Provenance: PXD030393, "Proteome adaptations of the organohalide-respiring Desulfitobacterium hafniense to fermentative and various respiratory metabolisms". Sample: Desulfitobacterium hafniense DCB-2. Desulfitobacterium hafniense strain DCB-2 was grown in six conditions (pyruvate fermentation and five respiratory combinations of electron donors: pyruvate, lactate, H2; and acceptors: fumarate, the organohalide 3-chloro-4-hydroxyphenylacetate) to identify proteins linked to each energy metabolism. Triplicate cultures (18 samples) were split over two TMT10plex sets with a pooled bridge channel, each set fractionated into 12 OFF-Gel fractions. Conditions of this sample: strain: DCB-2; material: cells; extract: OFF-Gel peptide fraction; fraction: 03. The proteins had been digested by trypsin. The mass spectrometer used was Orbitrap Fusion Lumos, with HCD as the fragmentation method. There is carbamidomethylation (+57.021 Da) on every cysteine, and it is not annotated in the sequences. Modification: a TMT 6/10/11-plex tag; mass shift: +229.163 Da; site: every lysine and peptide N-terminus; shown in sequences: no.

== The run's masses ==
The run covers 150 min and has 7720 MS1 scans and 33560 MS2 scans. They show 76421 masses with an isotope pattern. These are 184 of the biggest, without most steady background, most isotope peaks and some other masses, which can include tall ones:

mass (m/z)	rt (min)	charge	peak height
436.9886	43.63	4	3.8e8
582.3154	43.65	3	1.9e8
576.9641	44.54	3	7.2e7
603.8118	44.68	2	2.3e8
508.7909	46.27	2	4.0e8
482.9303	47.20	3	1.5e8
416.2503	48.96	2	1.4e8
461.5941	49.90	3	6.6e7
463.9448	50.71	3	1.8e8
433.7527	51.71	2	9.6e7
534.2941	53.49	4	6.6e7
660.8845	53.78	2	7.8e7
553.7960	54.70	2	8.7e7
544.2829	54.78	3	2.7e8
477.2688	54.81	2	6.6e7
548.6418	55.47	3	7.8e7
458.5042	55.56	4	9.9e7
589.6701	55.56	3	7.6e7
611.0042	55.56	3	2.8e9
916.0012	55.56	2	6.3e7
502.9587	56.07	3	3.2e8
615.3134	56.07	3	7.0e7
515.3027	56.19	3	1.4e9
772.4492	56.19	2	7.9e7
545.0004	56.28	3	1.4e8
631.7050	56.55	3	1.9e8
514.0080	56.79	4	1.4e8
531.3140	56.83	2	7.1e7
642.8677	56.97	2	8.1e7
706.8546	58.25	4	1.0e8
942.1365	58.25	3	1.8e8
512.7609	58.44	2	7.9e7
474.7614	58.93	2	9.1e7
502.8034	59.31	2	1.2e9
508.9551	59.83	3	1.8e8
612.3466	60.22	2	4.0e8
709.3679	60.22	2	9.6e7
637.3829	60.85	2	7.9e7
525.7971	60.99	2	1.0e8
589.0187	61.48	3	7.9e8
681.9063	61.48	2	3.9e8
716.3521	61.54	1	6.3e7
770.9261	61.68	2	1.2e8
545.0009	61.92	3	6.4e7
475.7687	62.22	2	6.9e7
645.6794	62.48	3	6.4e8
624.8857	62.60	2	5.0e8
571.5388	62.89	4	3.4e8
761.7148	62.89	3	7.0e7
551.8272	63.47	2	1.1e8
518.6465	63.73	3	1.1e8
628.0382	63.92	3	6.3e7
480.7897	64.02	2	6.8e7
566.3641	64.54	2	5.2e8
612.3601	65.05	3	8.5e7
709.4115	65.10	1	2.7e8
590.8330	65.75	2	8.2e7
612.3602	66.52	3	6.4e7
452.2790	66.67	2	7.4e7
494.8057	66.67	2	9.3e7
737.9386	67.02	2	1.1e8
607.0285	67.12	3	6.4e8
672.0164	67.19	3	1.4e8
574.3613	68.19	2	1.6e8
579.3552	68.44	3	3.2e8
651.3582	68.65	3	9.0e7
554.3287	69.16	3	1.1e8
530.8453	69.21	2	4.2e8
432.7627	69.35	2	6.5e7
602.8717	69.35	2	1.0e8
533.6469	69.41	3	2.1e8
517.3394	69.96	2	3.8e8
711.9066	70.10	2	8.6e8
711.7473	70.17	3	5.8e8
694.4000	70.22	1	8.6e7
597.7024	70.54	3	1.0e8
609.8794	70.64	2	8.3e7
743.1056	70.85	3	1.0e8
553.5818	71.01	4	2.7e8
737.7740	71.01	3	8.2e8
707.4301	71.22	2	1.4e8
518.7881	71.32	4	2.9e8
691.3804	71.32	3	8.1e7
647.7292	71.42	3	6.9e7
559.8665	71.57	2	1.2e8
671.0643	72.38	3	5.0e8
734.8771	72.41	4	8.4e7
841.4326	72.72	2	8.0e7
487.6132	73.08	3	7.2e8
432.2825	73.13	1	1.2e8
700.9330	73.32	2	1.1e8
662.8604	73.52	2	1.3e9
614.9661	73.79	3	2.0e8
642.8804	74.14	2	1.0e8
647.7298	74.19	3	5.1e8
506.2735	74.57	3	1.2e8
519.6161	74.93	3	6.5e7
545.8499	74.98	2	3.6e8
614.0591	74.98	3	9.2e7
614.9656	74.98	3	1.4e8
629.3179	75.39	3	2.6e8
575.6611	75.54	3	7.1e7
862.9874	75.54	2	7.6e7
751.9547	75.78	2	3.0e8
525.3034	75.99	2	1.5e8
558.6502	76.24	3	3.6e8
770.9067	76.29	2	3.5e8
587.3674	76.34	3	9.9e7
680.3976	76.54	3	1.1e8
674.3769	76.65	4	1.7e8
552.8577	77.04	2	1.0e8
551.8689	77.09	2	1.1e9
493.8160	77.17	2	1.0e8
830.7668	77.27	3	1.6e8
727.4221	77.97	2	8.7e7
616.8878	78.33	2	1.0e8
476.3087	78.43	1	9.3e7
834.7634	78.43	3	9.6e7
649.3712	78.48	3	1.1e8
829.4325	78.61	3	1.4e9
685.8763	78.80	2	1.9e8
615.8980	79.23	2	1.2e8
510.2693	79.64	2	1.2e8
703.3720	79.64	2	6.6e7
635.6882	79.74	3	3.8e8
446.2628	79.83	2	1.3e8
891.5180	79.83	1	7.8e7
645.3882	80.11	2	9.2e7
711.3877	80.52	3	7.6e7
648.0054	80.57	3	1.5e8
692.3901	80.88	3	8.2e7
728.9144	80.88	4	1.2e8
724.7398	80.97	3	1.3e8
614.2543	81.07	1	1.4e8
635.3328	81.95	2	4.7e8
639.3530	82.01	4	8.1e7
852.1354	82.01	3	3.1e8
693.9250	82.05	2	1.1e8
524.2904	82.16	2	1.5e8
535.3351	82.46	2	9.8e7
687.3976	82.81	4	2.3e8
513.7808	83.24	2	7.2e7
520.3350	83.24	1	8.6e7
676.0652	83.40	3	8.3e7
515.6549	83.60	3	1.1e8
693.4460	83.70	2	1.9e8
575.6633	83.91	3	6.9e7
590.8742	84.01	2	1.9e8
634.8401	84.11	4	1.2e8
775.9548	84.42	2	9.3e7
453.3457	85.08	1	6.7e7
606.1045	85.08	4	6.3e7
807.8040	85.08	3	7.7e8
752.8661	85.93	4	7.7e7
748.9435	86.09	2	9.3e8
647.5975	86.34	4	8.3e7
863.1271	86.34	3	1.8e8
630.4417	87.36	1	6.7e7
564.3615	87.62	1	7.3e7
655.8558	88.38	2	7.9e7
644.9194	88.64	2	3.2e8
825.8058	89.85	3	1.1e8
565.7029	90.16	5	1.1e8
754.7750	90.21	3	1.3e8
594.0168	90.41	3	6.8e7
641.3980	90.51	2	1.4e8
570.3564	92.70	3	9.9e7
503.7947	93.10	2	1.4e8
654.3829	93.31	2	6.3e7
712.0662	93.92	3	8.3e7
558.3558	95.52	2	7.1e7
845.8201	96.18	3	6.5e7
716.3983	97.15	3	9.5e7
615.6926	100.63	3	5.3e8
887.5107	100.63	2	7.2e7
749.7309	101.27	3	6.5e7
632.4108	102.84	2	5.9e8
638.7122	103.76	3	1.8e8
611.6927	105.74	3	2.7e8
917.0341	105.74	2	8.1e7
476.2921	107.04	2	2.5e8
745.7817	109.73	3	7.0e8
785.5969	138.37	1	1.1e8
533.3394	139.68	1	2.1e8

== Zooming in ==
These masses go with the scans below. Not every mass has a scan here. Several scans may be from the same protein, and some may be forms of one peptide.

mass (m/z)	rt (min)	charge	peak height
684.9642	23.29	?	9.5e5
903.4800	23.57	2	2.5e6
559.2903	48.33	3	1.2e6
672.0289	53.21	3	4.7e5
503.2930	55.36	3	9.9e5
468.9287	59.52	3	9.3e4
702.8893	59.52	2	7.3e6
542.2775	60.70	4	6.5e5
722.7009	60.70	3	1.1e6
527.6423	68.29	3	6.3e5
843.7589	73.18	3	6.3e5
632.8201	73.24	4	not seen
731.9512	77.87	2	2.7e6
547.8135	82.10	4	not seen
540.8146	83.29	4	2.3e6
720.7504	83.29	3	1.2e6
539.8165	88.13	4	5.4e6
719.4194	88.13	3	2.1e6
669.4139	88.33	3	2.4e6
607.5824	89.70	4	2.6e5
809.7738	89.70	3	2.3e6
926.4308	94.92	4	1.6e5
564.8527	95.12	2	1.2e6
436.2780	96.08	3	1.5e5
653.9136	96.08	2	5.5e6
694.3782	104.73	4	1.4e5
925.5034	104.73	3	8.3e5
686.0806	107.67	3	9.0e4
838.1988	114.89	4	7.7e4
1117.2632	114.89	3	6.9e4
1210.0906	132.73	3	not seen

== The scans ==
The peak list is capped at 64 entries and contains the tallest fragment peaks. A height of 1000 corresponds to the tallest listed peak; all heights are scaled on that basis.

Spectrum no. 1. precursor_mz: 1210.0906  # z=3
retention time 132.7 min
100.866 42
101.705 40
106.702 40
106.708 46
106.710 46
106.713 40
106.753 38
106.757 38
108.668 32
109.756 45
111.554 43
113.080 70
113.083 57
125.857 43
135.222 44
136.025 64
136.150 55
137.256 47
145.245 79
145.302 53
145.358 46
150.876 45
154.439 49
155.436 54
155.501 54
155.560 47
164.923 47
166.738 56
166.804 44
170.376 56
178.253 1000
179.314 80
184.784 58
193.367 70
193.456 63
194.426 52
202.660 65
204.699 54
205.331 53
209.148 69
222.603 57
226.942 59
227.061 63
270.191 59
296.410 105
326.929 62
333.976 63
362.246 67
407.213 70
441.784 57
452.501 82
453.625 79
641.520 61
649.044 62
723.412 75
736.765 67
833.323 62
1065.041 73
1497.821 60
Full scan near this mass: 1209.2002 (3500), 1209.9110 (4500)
Rank 1: no reliable match

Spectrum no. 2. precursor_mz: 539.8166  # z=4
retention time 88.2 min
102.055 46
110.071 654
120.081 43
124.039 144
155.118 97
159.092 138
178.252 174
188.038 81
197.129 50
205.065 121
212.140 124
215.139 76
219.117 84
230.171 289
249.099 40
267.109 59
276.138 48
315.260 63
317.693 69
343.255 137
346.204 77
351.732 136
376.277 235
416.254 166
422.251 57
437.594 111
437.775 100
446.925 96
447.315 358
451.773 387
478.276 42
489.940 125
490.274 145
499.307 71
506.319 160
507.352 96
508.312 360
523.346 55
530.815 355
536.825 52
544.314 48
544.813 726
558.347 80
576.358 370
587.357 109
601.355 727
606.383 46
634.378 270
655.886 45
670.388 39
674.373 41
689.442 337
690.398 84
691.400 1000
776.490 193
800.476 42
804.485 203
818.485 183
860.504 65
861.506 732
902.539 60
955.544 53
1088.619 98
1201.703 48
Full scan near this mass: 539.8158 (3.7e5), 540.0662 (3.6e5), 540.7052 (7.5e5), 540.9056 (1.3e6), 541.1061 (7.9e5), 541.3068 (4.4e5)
Rank 1: KDEAWLHELEAK
Probability: 0.99
Protein: Dihydroxy-acid dehydratase (ilvD, B8FU95)
Annotation: 102.055 imm. E, 110.071 imm. H, 159.092 imm. W, 230.171 cleaved tag, 249.099 HE-H2O internal, 267.109 HE internal, 351.732 b2 2+, 376.277 y1, 416.254 b3 2+, 446.925 b7 3+, 447.315 y2, 451.773 b4 2+, 478.276 y6 2+, 489.940 b8 3+, 490.274 b8 3+ M+1, 544.813 b5 2+, 558.347 y3-H2O, 576.358 y3, 601.355 b6 2+, 689.442 y4, 800.476 y5-H2O, 818.485 y5, 902.539 b4, 955.544 y6, 1088.619 b5, 1201.703 b6

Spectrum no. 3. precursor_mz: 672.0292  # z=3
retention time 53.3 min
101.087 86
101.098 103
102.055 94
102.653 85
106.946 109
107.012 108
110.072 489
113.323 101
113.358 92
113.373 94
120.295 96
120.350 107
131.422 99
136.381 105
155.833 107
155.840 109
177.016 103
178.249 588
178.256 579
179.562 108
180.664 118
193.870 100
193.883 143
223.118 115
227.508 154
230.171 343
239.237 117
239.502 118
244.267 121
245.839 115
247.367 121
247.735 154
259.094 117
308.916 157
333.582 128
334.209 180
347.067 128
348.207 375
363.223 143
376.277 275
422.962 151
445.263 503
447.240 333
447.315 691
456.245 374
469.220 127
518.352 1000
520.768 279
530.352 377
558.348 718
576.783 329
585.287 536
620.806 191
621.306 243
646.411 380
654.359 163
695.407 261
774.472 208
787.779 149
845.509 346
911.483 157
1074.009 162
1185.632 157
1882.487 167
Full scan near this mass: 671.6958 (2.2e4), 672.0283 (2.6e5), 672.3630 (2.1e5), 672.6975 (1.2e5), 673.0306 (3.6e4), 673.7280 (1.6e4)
Rank 1: SQIHTDEEAQQAAK
Probability: 0.99
Protein: Lysine--tRNA ligase (lysS, B8FZE8)
Annotation: 102.055 imm. E, 110.072 imm. H, 230.171 cleaved tag, 259.094 EE internal, 348.207 b4 2+, 376.277 y1, 445.263 b2, 447.240 b6-H2O 2+, 447.315 y2, 456.245 b6 2+, 518.352 y3, 520.768 b7 2+, 530.352 a3, 558.348 b3, 585.287 b8 2+, 620.806 b9 2+, 621.306 b9 2+ M+1, 646.411 y4, 695.407 b4, 774.472 y5, 845.509 y6, 911.483 b6

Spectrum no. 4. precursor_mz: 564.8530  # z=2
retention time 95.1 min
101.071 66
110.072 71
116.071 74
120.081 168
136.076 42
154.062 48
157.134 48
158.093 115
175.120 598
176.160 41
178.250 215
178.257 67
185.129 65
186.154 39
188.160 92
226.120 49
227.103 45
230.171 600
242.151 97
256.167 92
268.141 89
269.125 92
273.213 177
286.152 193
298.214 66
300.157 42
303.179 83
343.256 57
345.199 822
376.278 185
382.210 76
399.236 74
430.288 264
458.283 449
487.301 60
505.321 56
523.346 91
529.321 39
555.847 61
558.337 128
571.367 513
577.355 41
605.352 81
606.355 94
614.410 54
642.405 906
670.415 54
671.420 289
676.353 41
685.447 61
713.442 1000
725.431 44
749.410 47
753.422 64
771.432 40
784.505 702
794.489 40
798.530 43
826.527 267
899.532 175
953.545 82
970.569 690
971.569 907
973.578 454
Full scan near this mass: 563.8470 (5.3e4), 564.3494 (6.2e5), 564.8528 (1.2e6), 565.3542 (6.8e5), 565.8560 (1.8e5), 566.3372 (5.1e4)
Rank 1: DILAALQR
Probability: 0.90
Annotation: 101.071 imm. Q, 157.134 LA-CO internal, 158.093 y1-NH3, 175.120 y1, 185.129 LA internal, 230.171 cleaved tag, 242.151 LQ internal, 256.167 LAA internal, 286.152 y2-NH3, 298.214 ILA internal, 303.179 y2, 345.199 b1, 399.236 y3-NH3, 430.288 a2, 458.283 b2, 487.301 y4, 555.847 p-H2O 2+, 558.337 y5, 571.367 b3, 614.410 a4, 642.405 b4, 671.420 y6, 685.447 a5, 713.442 b5, 784.505 y7, 798.530 a6, 826.527 b6

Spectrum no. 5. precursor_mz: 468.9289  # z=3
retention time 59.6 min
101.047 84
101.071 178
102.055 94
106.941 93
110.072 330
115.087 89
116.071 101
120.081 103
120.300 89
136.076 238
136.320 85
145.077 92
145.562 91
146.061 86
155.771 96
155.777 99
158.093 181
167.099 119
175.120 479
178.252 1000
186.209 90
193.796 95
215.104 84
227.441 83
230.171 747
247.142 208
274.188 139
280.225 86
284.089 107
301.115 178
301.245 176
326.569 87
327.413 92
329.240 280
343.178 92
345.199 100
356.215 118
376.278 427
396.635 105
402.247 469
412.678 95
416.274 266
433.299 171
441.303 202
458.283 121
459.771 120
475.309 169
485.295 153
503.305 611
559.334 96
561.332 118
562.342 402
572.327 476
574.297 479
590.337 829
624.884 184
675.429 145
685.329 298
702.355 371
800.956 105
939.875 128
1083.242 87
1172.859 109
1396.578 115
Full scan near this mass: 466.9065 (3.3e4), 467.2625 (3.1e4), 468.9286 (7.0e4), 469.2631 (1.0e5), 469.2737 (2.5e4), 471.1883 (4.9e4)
Rank 1: VSSSIQGDQVR
Probability: 0.99
Protein: Nucleotide-binding protein Dhaf_3127 (Dhaf_3127, B8G089)
Annotation: 101.071 imm. Q, 158.093 y1-NH3, 175.120 y1, 230.171 cleaved tag, 274.188 y2, 301.115 QGD internal, 301.245 a1, 329.240 b1, 402.247 y3, 416.274 b2, 475.309 a3, 485.295 b3-H2O, 503.305 b3, 562.342 a4, 572.327 b4-H2O, 574.297 y5, 590.337 b4, 685.329 y6-NH3, 702.355 y6

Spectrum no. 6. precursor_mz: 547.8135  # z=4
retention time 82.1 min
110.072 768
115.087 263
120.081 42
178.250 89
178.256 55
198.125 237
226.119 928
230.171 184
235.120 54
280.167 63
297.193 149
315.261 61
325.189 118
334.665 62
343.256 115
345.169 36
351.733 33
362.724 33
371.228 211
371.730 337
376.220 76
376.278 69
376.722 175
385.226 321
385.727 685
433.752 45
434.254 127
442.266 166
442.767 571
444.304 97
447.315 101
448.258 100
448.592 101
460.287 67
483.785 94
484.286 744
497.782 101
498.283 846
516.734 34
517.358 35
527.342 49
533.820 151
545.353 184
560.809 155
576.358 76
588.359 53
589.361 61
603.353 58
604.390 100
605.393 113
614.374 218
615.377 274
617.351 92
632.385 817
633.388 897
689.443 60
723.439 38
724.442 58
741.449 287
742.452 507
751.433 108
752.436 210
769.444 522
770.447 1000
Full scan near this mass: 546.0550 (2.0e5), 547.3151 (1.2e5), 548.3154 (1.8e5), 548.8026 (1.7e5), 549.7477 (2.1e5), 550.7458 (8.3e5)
Rank 1: KDEAW(diox)LHELEAK
Probability: 0.40
Close rivals: something unlisted (confidence 0.60)
Protein: Dihydroxy-acid dehydratase (ilvD, B8FU95), if the peptide is right
Annotation: 110.072 imm. H, 230.171 cleaved tag, 280.167 y3-NH3 2+, 351.733 b2 2+, 376.278 y1, 442.767 b4-H2O 2+, 447.315 y2, 560.809 b5 2+, 576.358 y3, 617.351 b6 2+, 689.443 y4

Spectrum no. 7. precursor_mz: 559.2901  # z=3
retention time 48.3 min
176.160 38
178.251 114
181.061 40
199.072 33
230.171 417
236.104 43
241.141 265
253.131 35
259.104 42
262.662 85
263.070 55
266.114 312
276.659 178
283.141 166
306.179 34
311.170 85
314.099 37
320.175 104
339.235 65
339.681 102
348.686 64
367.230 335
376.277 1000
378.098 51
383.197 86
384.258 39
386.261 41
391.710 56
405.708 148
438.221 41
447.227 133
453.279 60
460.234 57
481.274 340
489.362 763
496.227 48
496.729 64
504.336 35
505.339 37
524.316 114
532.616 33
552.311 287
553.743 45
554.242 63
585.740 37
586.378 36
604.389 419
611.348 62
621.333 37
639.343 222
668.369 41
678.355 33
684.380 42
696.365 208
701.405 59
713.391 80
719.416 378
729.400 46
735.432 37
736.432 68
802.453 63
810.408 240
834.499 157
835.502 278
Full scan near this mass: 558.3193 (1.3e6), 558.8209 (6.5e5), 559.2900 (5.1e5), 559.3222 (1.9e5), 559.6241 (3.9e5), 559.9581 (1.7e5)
Rank 1: HNASGNM(ox)DDLK
Probability: 0.99
Protein: Aconitate hydratase domain protein (Dhaf_1133, B8FZW9)
Annotation: 230.171 cleaved tag, 241.141 b2 2+, 259.104 SGN internal, 263.070 M(ox)D internal, 276.659 b3 2+, 311.170 b4-H2O 2+, 320.175 b4 2+, 339.235 a1, 339.681 b5-H2O 2+, 348.686 b5 2+, 367.230 b1, 376.277 y1, 378.098 M(ox)DD internal, 405.708 b6 2+, 453.279 a2, 481.274 b2, 489.362 y2, 524.316 a3, 552.311 b3, 585.740 b9-NH3 2+, 586.378 y3-H2O, 604.389 y3, 611.348 a4, 621.333 b4-H2O, 639.343 b4, 668.369 a5, 678.355 b5-H2O, 696.365 b5, 701.405 y4-H2O, 719.416 y4, 802.453 y5-CH4SO, 810.408 b6

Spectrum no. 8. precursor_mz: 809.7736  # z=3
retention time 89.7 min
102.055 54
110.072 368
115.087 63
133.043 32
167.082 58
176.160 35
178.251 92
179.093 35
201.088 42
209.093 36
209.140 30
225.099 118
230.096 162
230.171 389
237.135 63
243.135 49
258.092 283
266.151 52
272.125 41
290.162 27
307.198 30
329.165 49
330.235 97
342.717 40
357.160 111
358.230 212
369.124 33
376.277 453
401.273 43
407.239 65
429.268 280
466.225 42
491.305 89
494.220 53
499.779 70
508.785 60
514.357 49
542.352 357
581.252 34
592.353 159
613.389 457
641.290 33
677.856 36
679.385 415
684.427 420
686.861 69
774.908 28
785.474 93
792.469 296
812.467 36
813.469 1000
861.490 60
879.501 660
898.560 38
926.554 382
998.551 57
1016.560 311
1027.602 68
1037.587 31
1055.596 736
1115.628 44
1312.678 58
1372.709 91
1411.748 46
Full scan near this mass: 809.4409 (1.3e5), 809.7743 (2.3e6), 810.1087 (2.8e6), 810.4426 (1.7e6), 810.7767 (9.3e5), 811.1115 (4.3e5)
Rank 1: QALAAELEPCVHSLSTDK
Probability: 0.99
Protein: Peptidase M42 family protein (Dhaf_2767, B8FX72)
Annotation: 102.055 imm. E, 110.072 imm. H, 133.043 imm. C(cam), 201.088 AE internal, 209.140 VH-CO internal, 225.099 HS internal, 230.096 PC-CO internal, 230.171 cleaved tag, 237.135 VH internal, 243.135 EL internal, 258.092 PC internal, 272.125 AAE internal, 330.235 a1, 357.160 PCV internal, 358.230 b1, 376.277 y1, 401.273 a2, 429.268 b2, 491.305 y2, 494.220 PCVH internal, 499.779 y7-H2O 2+, 508.785 y7 2+, 514.357 a3, 542.352 b3, 581.252 PCVHS internal, 592.353 y3, 613.389 b4, 677.856 y10-H2O 2+, 679.385 y4, 684.427 b5, 686.861 y10 2+, 774.908 b12 2+, 785.474 a6, 792.469 y5, 813.469 b6, 861.490 y6-H2O, 879.501 y6, 898.560 a7, 926.554 b7, 998.551 y7-H2O, 1016.560 y7, 1027.602 a8, 1037.587 b8-H2O, 1055.596 b8, 1115.628 y8, 1312.678 b10, 1372.709 y10, 1411.748 b11

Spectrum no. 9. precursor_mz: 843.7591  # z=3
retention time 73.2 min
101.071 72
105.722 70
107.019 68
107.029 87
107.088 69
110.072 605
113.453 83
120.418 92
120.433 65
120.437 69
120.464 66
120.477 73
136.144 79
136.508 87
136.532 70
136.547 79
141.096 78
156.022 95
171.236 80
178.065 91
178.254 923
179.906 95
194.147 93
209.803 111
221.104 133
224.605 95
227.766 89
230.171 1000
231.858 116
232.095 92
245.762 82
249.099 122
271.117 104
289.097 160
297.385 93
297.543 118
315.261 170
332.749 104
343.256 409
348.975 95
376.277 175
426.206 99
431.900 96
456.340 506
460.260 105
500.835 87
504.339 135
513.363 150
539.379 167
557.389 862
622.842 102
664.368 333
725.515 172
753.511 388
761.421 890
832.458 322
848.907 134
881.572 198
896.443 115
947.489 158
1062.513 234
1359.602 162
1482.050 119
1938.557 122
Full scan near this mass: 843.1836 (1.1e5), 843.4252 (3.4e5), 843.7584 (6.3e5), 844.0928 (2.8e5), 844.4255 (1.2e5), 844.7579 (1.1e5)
Rank 1: LITPVQCQHCDDAPCQK at M+1
Probability: 0.99
Protein: 4Fe-4S ferredoxin iron-sulfur binding domain protein (Dhaf_1510, B8FP37)
Annotation: 101.071 imm. Q, 110.072 imm. H, 230.171 cleaved tag, 289.097 QC internal, 315.261 a1, 343.256 b1, 376.277 y1, 456.340 b2, 504.339 y2, 539.379 b3-H2O, 557.389 b3, 664.368 y3, 725.515 a5, 753.511 b5, 761.421 y4, 832.458 y5, 848.907 b12 2+, 881.572 b6, 947.489 y6, 1062.513 y7, 1359.602 y9

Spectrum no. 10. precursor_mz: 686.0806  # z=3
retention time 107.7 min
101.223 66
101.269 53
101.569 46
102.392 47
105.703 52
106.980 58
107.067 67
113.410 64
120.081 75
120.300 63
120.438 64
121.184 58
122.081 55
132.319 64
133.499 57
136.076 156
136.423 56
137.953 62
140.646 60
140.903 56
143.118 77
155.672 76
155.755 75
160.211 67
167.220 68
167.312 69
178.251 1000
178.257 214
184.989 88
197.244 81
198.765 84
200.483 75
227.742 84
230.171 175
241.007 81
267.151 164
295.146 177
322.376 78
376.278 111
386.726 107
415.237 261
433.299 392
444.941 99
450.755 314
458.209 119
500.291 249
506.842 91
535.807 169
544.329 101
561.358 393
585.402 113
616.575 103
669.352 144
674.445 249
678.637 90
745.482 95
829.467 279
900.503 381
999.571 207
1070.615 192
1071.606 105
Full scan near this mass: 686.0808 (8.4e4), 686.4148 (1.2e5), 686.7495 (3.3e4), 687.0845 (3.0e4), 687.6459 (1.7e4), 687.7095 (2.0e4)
Rank 1: TLAEGAGAVAVAAALQGK
Probability: 0.99
Protein: threonine ammonia-lyase (Dhaf_1079, B8FZR5)
Annotation: 230.171 cleaved tag, 376.278 y1, 433.299 y2, 544.329 y3-NH3, 561.358 y3, 674.445 y4, 745.482 y5, 829.467 b7, 900.503 b8, 999.571 b9, 1070.615 b10

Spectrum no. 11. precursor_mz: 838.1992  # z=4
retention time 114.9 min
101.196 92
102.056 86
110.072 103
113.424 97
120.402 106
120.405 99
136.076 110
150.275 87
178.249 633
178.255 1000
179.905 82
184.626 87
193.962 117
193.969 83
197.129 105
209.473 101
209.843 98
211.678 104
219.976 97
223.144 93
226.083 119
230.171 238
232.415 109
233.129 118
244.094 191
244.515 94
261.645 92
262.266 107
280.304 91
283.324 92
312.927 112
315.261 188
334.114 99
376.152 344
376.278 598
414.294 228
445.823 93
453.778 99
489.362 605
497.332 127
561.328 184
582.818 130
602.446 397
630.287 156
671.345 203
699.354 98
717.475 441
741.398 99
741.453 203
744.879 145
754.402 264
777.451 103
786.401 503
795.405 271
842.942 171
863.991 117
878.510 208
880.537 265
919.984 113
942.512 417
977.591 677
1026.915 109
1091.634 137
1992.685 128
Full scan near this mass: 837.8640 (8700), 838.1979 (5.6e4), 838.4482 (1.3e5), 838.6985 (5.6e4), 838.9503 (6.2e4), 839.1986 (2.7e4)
Rank 1: IAM(ox)PFHPSNTFTIAELNENPYDILK
Probability: 0.99
Protein: Aconitate hydratase domain protein (Dhaf_1133, B8FZW9)
Annotation: 102.056 imm. E, 110.072 imm. H, 136.076 imm. Y, 226.083 NE-H2O internal, 230.171 cleaved tag, 244.094 NE internal, 315.261 a1, 376.152 PYD internal, 376.278 y1, 414.294 b2, 489.362 y2, 497.332 b3-CH4SO, 561.328 b3, 602.446 y3, 671.345 b10 2+, 717.475 y4, 741.453 b5-CH4SO, 744.879 b11 2+, 786.401 b12-H2O 2+, 795.405 b12 2+, 842.942 b13-H2O 2+, 878.510 b6-CH4SO, 880.537 y5, 942.512 b6, 977.591 y6, 1091.634 y7

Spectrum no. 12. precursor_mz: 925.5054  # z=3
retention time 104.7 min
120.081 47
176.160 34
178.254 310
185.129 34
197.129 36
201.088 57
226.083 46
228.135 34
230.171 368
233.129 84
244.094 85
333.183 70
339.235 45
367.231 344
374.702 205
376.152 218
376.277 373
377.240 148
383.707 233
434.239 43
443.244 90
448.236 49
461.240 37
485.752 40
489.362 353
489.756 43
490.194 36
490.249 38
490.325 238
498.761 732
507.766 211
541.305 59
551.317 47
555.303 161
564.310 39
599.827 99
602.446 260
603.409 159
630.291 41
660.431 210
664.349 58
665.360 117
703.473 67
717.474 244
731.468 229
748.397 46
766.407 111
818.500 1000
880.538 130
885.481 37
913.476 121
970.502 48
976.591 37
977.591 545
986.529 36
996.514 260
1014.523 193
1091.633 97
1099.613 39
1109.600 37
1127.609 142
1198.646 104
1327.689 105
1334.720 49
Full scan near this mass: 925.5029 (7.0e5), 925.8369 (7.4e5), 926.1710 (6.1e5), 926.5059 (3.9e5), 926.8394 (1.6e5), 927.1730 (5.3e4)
Compared with scan 11, the neutral mass is about 575.27 Da lighter. Shared peaks include scan 11's y1, y2, y3, y4, y5, y6 and y7. Shifted by that mass, divided by the ion's charge: scan 11's b6 to 367.231 (b1 here), b10 2+ to 383.707 (b5 2+ here), b12 2+ to 507.766 (b7 2+ here).
Rank 1: HPSNTFTIAELNENPYDILK
Probability: 0.99
Protein: Aconitate hydratase domain protein (Dhaf_1133, B8FZW9)
Annotation: 120.081 imm. F, 185.129 IA internal, 201.088 AE internal, 226.083 NE-H2O internal, 228.135 LN internal, 230.171 cleaved tag, 244.094 NE internal, 333.183 b4 2+, 339.235 a1, 367.231 b1, 374.702 b5-H2O 2+, 376.152 PYD internal, 376.277 y1, 383.707 b5 2+, 448.236 b6-H2O 2+, 489.362 y2, 490.194 NPYD internal, 498.761 b7-H2O 2+, 507.766 b7 2+, 551.317 b3, 555.303 b8-H2O 2+, 564.310 b8 2+, 599.827 b9 2+, 602.446 y3, 664.349 b10 2+, 665.360 b4, 717.474 y4, 748.397 b5-H2O, 766.407 b5, 880.538 y5, 885.481 a6, 913.476 b6, 977.591 y6, 986.529 a7, 996.514 b7-H2O, 1014.523 b7, 1091.633 y7, 1099.613 a8, 1109.600 b8-H2O, 1127.609 b8, 1198.646 b9, 1327.689 b10, 1334.720 y9

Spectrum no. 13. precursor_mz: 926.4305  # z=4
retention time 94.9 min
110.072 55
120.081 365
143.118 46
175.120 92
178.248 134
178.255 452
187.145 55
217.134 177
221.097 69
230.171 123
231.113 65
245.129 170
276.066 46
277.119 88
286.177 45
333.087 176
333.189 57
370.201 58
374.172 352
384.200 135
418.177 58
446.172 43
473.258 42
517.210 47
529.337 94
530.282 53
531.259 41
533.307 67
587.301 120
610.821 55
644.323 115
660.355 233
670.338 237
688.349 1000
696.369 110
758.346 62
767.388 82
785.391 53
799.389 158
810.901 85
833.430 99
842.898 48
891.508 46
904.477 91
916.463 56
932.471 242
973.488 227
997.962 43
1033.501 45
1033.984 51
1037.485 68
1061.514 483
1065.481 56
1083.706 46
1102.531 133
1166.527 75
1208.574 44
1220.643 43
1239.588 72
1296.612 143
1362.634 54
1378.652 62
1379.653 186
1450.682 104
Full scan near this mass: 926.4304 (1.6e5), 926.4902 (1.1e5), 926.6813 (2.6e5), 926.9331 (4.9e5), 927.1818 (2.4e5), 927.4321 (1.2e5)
Rank 1: ENGGTPFEFSTIAVCDGIAM(ox)GHEGM(ox)HYSLASR
Probability: 0.90
Protein: Dihydroxy-acid dehydratase (ilvD, B8FU95)
Annotation: 110.072 imm. H, 120.081 imm. F, 175.120 y1, 217.134 PF-CO internal, 230.171 cleaved tag, 245.129 PF internal, 276.066 CD internal, 277.119 FE internal, 286.177 TIA internal, 333.087 CDG internal, 333.189 y3, 374.172 PFE internal, 446.172 AVCD internal, 473.258 b2, 530.282 b3, 533.307 y5, 587.301 b4, 660.355 a5, 670.338 b5-H2O, 688.349 b5, 696.369 y6, 767.388 b6-H2O, 833.430 y7, 904.477 a7, 916.463 y8-CH4SO, 932.471 b7, 973.488 y9-CH4SO, 1037.485 y9, 1061.514 b8, 1102.531 y10-CH4SO, 1166.527 y10, 1208.574 b9, 1239.588 y11-CH4SO, 1296.612 y12-CH4SO, 1378.652 b11-H2O

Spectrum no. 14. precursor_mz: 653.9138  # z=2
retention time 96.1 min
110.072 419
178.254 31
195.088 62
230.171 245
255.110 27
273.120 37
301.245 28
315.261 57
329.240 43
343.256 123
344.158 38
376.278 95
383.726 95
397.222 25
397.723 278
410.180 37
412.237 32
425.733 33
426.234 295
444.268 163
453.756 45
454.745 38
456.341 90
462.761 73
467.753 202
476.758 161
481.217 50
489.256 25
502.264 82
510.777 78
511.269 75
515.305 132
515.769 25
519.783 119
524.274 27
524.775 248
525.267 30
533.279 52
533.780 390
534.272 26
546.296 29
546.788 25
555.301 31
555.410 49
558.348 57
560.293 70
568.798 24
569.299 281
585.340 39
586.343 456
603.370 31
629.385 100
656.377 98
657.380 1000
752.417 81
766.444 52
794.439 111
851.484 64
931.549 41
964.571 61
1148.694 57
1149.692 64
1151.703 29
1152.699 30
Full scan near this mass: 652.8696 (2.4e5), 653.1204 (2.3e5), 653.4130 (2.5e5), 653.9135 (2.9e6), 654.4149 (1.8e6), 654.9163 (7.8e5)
Rank 1: LIVGGFDK
Probability: 0.90
Protein: Lysine--tRNA ligase (lysS, B8FZE8)
Annotation: 230.171 cleaved tag, 315.261 a1, 343.256 b1, 376.278 y1, 456.341 b2, 555.410 b3, 752.417 y5, 851.484 y6, 931.549 b7, 964.571 y7

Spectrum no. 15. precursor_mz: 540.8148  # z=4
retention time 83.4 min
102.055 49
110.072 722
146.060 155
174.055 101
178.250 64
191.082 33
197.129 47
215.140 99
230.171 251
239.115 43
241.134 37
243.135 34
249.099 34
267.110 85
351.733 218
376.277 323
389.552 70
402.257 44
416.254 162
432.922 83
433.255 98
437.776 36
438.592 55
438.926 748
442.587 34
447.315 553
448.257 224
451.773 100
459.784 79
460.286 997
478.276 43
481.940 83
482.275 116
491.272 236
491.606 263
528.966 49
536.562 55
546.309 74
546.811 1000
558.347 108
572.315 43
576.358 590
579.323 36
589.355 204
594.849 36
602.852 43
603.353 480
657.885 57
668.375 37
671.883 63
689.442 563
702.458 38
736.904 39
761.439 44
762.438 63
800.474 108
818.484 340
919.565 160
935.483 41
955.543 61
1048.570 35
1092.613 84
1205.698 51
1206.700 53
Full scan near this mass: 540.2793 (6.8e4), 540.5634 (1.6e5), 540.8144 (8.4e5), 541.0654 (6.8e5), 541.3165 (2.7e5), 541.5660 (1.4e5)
Relative to scan 2, this peptide measures about 3.99 Da heavier. Recurring here: scan 2's b4 2+, y1, y2, y3, y4, y5, y6 and y6 2+. Moved by the same mass, divided by the ion's charge: that scan's b5 to 1092.613, b5 2+ to 546.811, b6 to 1205.698, b6 2+ to 603.353, b7 3+ to 448.257.
Rank 1: KDEAW(kyn)LHELEAK
Probability: 0.90
Protein: Dihydroxy-acid dehydratase (ilvD, B8FU95)
Annotation: 102.055 imm. E, 110.072 imm. H, 215.140 EL-CO internal, 230.171 cleaved tag, 239.115 HE-CO internal, 243.135 EL internal, 249.099 HE-H2O internal, 267.110 HE internal, 351.733 b2 2+, 376.277 y1, 416.254 b3 2+, 447.315 y2, 448.257 b7 3+, 451.773 b4 2+, 478.276 y6 2+, 491.272 b8 3+, 491.606 b8 3+ M+1, 528.966 b9 3+, 536.562 p-NH3 4+, 546.811 b5 2+, 558.347 y3-H2O, 576.358 y3, 603.353 b6 2+, 671.883 b7 2+, 689.442 y4, 702.458 b2, 800.474 y5-H2O, 818.484 y5, 955.543 y6, 1092.613 b5, 1205.698 b6, 1206.700 b6 M+1

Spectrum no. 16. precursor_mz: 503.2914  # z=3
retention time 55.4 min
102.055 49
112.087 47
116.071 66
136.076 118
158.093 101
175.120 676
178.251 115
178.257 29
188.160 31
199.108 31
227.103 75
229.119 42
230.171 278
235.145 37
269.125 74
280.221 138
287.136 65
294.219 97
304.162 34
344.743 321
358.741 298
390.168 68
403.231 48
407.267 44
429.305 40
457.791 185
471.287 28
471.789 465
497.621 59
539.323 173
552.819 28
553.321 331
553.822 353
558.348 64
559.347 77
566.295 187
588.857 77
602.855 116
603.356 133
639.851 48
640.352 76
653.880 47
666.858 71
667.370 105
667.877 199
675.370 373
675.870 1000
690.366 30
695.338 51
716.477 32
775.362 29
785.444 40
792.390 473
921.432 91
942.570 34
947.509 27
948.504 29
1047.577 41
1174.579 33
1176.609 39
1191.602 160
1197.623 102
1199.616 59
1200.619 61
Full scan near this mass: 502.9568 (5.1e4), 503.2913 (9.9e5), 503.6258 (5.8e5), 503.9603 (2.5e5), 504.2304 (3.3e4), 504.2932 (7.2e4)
Rank 1: KEPQ(deam)YVER
Probability: 0.99
Protein: Aconitate hydratase domain protein (Dhaf_1133, B8FZW9)
Annotation: 102.055 imm. E, 112.087 imm. R-NH3, 136.076 imm. Y, 158.093 y1-NH3, 175.120 y1, 199.108 EP-CO internal, 227.103 EP internal, 229.119 VE internal, 230.171 cleaved tag, 287.136 y2-NH3, 294.219 b1 2+, 304.162 y2, 358.741 b2 2+, 390.168 PQ(deam)Y internal, 403.231 y3, 407.267 b3 2+, 471.789 b4 2+, 553.321 b5 2+, 553.822 b5 2+ M+1, 566.295 y4, 602.855 b6 2+, 603.356 b6 2+ M+1, 667.370 b7 2+, 695.338 y5, 716.477 b2, 775.362 y6-NH3, 792.390 y6, 921.432 y7, 942.570 b4

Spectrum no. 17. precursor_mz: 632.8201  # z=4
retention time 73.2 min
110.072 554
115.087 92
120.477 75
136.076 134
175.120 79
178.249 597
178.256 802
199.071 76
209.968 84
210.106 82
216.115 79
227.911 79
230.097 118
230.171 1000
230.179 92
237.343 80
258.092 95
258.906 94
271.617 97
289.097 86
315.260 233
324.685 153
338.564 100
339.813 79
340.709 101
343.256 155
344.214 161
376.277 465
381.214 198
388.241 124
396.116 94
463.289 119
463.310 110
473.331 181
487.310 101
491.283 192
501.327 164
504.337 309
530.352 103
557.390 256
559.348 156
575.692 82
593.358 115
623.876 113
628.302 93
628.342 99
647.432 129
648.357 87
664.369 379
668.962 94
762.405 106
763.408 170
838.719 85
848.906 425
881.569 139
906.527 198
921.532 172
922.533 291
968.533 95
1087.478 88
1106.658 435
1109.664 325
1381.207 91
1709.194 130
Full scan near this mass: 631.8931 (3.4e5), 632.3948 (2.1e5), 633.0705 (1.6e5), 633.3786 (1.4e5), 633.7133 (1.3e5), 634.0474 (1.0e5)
Rank 1: LITPVQCQHCDDAPCQK
Probability: 0.99
Protein: 4Fe-4S ferredoxin iron-sulfur binding domain protein (Dhaf_1510, B8FP37)
Annotation: 110.072 imm. H, 230.171 cleaved tag, 315.260 a1, 343.256 b1, 376.277 y1, 381.214 y4 2+, 487.310 y2-NH3, 504.337 y2, 557.390 b3, 664.369 y3, 848.906 b12 2+, 881.569 b6

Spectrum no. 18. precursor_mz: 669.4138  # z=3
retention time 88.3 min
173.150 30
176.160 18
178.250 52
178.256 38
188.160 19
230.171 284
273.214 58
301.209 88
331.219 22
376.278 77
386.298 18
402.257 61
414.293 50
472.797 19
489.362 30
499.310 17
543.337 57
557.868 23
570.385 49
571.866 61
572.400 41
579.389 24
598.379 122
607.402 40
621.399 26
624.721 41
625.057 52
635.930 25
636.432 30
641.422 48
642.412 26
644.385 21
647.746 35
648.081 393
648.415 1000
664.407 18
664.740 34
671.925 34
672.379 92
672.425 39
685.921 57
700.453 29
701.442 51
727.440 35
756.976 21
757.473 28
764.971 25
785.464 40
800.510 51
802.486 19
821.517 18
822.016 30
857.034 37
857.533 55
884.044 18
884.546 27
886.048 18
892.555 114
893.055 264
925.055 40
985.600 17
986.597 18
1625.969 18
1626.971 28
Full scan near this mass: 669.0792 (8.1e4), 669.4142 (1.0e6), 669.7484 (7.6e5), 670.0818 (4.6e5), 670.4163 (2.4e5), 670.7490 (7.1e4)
Rank 1: AIEEIKVEM(ox)LK
Probability: 0.99
Protein: MazG-like family (Dhaf_4933, B8G0J1)
Annotation: 230.171 cleaved tag, 273.214 a1, 301.209 b1, 376.278 y1, 386.298 a2, 414.293 b2, 489.362 y2, 543.337 b3, 571.866 b6 2+, 572.400 y3-CH4SO, 621.399 b7 2+, 644.385 a4, 648.081 p-CH4SO 3+, 672.379 b4, 685.921 b8 2+, 701.442 y4-CH4SO, 757.473 a5, 785.464 b5, 800.510 y5-CH4SO

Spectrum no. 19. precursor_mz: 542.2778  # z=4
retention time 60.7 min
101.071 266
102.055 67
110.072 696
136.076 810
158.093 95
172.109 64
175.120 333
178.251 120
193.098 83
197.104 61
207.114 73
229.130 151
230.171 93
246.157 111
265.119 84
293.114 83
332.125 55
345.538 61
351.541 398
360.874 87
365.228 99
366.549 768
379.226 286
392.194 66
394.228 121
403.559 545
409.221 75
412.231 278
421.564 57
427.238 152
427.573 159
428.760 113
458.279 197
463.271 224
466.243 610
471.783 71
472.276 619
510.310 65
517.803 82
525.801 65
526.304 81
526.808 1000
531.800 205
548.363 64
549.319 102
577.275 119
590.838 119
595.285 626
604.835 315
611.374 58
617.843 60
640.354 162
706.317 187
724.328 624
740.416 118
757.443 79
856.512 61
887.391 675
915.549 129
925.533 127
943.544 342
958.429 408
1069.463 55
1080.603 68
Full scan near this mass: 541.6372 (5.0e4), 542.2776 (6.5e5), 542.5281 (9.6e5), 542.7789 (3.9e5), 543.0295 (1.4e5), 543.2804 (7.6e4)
Rank 1: LREEVSHQAYEEGYAR
Probability: 0.99
Protein: Flagellar assembly protein FliH (Dhaf_4148, B8FTR4)
Annotation: 101.071 imm. Q, 102.055 imm. E, 110.072 imm. H, 136.076 imm. Y, 158.093 y1-NH3, 175.120 y1, 229.130 y2-NH3, 230.171 cleaved tag, 246.157 y2, 265.119 YE-CO internal, 293.114 YE internal, 360.874 b7 3+, 379.226 b4 2+, 392.194 y3-NH3, 403.559 b8 3+, 409.221 y3, 427.238 b9 3+, 427.573 b9 3+ M+1, 428.760 b5 2+, 463.271 b6-H2O 2+, 466.243 y4, 472.276 b6 2+, 531.800 b7-H2O 2+, 577.275 y5-H2O, 595.285 y5, 604.835 b8 2+, 611.374 b3-NH3, 640.354 b9 2+, 706.317 y6-H2O, 724.328 y6, 740.416 b4-NH3, 757.443 b4, 856.512 b5, 887.391 y7, 915.549 a6, 925.533 b6-H2O, 943.544 b6, 958.429 y8, 1069.463 y9-NH3, 1080.603 b7

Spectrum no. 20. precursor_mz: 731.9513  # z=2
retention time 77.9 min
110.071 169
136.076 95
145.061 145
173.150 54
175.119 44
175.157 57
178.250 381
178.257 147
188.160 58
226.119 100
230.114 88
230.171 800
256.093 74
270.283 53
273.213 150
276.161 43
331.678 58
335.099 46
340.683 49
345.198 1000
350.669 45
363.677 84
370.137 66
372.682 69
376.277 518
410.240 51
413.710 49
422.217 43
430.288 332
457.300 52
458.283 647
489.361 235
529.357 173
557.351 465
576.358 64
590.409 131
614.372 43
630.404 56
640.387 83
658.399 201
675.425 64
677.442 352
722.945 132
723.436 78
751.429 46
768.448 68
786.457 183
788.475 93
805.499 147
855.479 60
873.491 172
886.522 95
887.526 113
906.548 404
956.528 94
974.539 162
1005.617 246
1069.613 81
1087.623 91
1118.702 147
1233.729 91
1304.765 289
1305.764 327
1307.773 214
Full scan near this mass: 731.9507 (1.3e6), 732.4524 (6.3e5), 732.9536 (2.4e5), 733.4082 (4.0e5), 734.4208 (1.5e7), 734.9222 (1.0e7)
Rank 1: DIVTQSTLK
Probability: 0.99
Protein: Dihydroxy-acid dehydratase (ilvD, B8FU95)
Annotation: 230.114 TQ internal, 230.171 cleaved tag, 345.198 b1, 376.277 y1, 430.288 a2, 458.283 b2, 489.361 y2, 529.357 a3, 557.351 b3, 590.409 y3, 630.404 a4, 640.387 b4-H2O, 658.399 b4, 677.442 y4, 722.945 p-H2O 2+, 723.436 p-NH3 2+, 768.448 b5-H2O, 786.457 b5, 788.475 y5-NH3, 805.499 y5, 855.479 b6-H2O, 873.491 b6, 906.548 y6, 956.528 b7-H2O, 974.539 b7, 1005.617 y7, 1069.613 b8-H2O, 1087.623 b8, 1118.702 y8

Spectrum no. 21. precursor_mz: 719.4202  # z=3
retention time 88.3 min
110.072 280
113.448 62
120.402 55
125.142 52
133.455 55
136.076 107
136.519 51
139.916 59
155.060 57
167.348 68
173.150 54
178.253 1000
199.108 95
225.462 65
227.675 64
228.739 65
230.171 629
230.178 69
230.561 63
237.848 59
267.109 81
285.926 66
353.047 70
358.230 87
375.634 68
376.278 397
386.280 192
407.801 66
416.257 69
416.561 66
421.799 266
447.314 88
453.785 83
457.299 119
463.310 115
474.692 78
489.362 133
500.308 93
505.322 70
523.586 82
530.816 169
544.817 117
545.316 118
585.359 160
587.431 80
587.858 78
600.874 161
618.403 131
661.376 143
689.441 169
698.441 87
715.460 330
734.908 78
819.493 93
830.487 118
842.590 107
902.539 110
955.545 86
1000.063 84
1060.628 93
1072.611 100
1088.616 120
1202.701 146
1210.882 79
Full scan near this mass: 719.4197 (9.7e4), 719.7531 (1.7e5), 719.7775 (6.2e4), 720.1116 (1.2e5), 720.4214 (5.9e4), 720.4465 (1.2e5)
Same neutral mass as scan 2, at another charge and at about the same time. Shared peaks include scan 2's b3 2+, b4, b5, b5 2+, y1, y2, y4 and y6.
Rank 1: KDEAWLHELEAK
Probability: 0.99
Protein: Dihydroxy-acid dehydratase (ilvD, B8FU95)
Annotation: 110.072 imm. H, 230.171 cleaved tag, 376.278 y1, 416.257 b3 2+, 447.314 y2, 544.817 b5 2+, 545.316 b5 2+ M+1, 587.431 b1, 661.376 b7-NH3 2+, 689.441 y4, 902.539 b4, 955.545 y6, 1060.628 a5, 1088.616 b5

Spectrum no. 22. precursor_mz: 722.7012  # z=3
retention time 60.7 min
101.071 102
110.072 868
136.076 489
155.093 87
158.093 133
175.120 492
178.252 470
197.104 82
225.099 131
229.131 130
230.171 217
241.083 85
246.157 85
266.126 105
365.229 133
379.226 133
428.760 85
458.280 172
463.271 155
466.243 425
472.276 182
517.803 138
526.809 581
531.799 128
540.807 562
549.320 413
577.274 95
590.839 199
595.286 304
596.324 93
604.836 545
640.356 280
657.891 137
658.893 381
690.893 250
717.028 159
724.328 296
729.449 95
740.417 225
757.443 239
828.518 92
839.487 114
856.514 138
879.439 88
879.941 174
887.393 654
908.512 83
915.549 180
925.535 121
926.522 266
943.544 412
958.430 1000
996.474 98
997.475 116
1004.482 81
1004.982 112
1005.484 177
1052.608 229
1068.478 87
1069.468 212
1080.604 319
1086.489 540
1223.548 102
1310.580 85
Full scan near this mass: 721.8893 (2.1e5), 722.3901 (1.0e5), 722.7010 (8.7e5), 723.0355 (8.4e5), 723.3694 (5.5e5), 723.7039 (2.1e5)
The same neutral mass as scan 19, at another charge and at about the same time. Shared peaks include that scan's b9 2+, y1, y2, y4, y5, y6, y7 and y8.
Rank 1: LREEVSHQAYEEGYAR
Probability: 0.99
Protein: Flagellar assembly protein FliH (Dhaf_4148, B8FTR4)
Annotation: 101.071 imm. Q, 110.072 imm. H, 136.076 imm. Y, 158.093 y1-NH3, 175.120 y1, 197.104 SH-CO internal, 225.099 SH internal, 229.131 y2-NH3, 230.171 cleaved tag, 246.157 y2, 266.126 HQ internal, 379.226 b4 2+, 428.760 b5 2+, 463.271 b6-H2O 2+, 466.243 y4, 472.276 b6 2+, 531.799 b7-H2O 2+, 540.807 b7 2+, 577.274 y5-H2O, 595.286 y5, 596.324 b8-NH3 2+, 604.836 b8 2+, 640.356 b9 2+, 717.028 p-NH3 3+, 724.328 y6, 729.449 a4, 740.417 b4-NH3, 757.443 b4, 828.518 a5, 839.487 b5-NH3, 856.514 b5, 879.439 b13 2+, 879.941 b13 2+ M+1, 887.393 y7, 915.549 a6, 925.535 b6-H2O, 926.522 b6-NH3, 943.544 b6, 958.430 y8, 1052.608 a7, 1068.478 y9-H2O, 1069.468 y9-NH3, 1080.604 b7, 1086.489 y9, 1223.548 y10, 1310.580 y11

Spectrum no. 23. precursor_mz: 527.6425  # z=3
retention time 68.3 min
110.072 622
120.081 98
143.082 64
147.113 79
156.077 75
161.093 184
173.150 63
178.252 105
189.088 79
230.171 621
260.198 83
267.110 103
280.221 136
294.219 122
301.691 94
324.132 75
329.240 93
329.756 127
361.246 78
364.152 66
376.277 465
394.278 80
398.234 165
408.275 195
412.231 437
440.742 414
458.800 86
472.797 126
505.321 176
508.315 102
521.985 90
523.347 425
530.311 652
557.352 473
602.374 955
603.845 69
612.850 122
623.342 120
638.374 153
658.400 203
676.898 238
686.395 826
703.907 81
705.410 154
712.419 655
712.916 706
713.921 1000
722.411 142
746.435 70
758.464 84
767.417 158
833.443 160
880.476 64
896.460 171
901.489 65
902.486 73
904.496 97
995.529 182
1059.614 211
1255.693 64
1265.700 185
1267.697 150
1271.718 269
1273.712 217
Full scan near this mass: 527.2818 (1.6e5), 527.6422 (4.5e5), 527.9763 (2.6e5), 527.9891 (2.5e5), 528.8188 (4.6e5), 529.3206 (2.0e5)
Rank 1: VIN(deam)EHGVPEK
Probability: 0.98
Protein: 4Fe-4S ferredoxin iron-sulfur binding domain protein (Dhaf_1510, B8FP37)
Annotation: 110.072 imm. H, 230.171 cleaved tag, 301.691 y3 2+, 324.132 EHG internal, 329.240 b1, 376.277 y1, 412.231 b5 2+, 440.742 b6 2+, 505.321 y2, 557.352 b3, 602.374 y3, 658.400 a4, 686.395 b4, 758.464 y5, 880.476 b6

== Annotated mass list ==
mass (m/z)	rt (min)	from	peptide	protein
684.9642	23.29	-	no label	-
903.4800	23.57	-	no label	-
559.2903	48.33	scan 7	HNASGNM(ox)DDLK	Aconitate hydratase domain protein (B8FZW9)
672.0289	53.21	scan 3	SQIHTDEEAQQAAK	lysS
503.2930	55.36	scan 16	KEPQ(deam)YVER	Aconitate hydratase domain protein (B8FZW9)
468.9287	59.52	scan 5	VSSSIQGDQVR	Dhaf_3127
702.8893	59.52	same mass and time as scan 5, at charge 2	VSSSIQGDQVR	Dhaf_3127
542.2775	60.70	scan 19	LREEVSHQAYEEGYAR	Flagellar assembly protein FliH (B8FTR4)
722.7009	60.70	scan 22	LREEVSHQAYEEGYAR	Flagellar assembly protein FliH (B8FTR4)
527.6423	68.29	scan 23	VIN(deam)EHGVPEK	4Fe-4S ferredoxin iron-sulfur binding domain protein (B8FP37)
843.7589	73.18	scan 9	LITPVQCQHCDDAPCQK at M+1	4Fe-4S ferredoxin iron-sulfur binding domain protein (B8FP37)
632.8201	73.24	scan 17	LITPVQCQHCDDAPCQK	4Fe-4S ferredoxin iron-sulfur binding domain protein (B8FP37)
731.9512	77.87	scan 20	DIVTQSTLK	ilvD
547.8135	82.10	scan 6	KDEAW(diox)LHELEAK (only a guess)	ilvD, if the peptide is right
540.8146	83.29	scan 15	KDEAW(kyn)LHELEAK	ilvD
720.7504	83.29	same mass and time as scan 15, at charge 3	KDEAW(kyn)LHELEAK	ilvD
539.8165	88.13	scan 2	KDEAWLHELEAK	ilvD
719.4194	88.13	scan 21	KDEAWLHELEAK	ilvD
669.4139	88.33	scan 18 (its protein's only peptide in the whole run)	AIEEIKVEM(ox)LK	MazG-like family (B8G0J1) (rests on one peptide)
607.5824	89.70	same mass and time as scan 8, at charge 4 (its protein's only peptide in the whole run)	QALAAELEPCVHSLSTDK	Peptidase M42 family protein (B8FX72) (rests on one peptide)
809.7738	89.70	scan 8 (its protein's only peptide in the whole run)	QALAAELEPCVHSLSTDK	Peptidase M42 family protein (B8FX72) (rests on one peptide)
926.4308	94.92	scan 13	ENGGTPFEFSTIAVCDGIAM(ox)GHEGM(ox)HYSLASR	ilvD
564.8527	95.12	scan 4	DILAALQR	-
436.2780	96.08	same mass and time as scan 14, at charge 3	LIVGGFDK	lysS
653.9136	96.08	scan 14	LIVGGFDK	lysS
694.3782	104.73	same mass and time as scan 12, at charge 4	HPSNTFTIAELNENPYDILK	Aconitate hydratase domain protein (B8FZW9)
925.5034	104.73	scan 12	HPSNTFTIAELNENPYDILK	Aconitate hydratase domain protein (B8FZW9)
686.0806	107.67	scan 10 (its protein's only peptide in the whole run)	TLAEGAGAVAVAAALQGK	threonine ammonia-lyase (B8FZR5) (rests on one peptide)
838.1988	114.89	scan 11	IAM(ox)PFHPSNTFTIAELNENPYDILK	Aconitate hydratase domain protein (B8FZW9)
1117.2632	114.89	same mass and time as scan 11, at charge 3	IAM(ox)PFHPSNTFTIAELNENPYDILK	Aconitate hydratase domain protein (B8FZW9)
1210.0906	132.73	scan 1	no label	-

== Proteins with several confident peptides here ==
- Scans 2, 13, 15, 20 and 21: 3 peptides of Dihydroxy-acid dehydratase (ilvD, B8FU95). These scans cover residues 63-94, 172-183 and 247-255 of its 563 residues. Scan 6 may belong here too.
- Scans 3 and 14: 2 peptides of Lysine--tRNA ligase (lysS, B8FZE8). These scans cover residues 229-236 and 324-337 of its 488 residues.
- Scans 7, 11, 12 and 16: 4 peptides of Aconitate hydratase domain protein (Dhaf_1133, B8FZW9). These scans cover residues 63-73, 317-341 and 598-605 of its 783 residues.
- Scans 9, 17 and 23: 2 peptides of 4Fe-4S ferredoxin iron-sulfur binding domain protein (Dhaf_1510, B8FP37). These scans cover residues 52-68 and 106-115 of its 182 residues.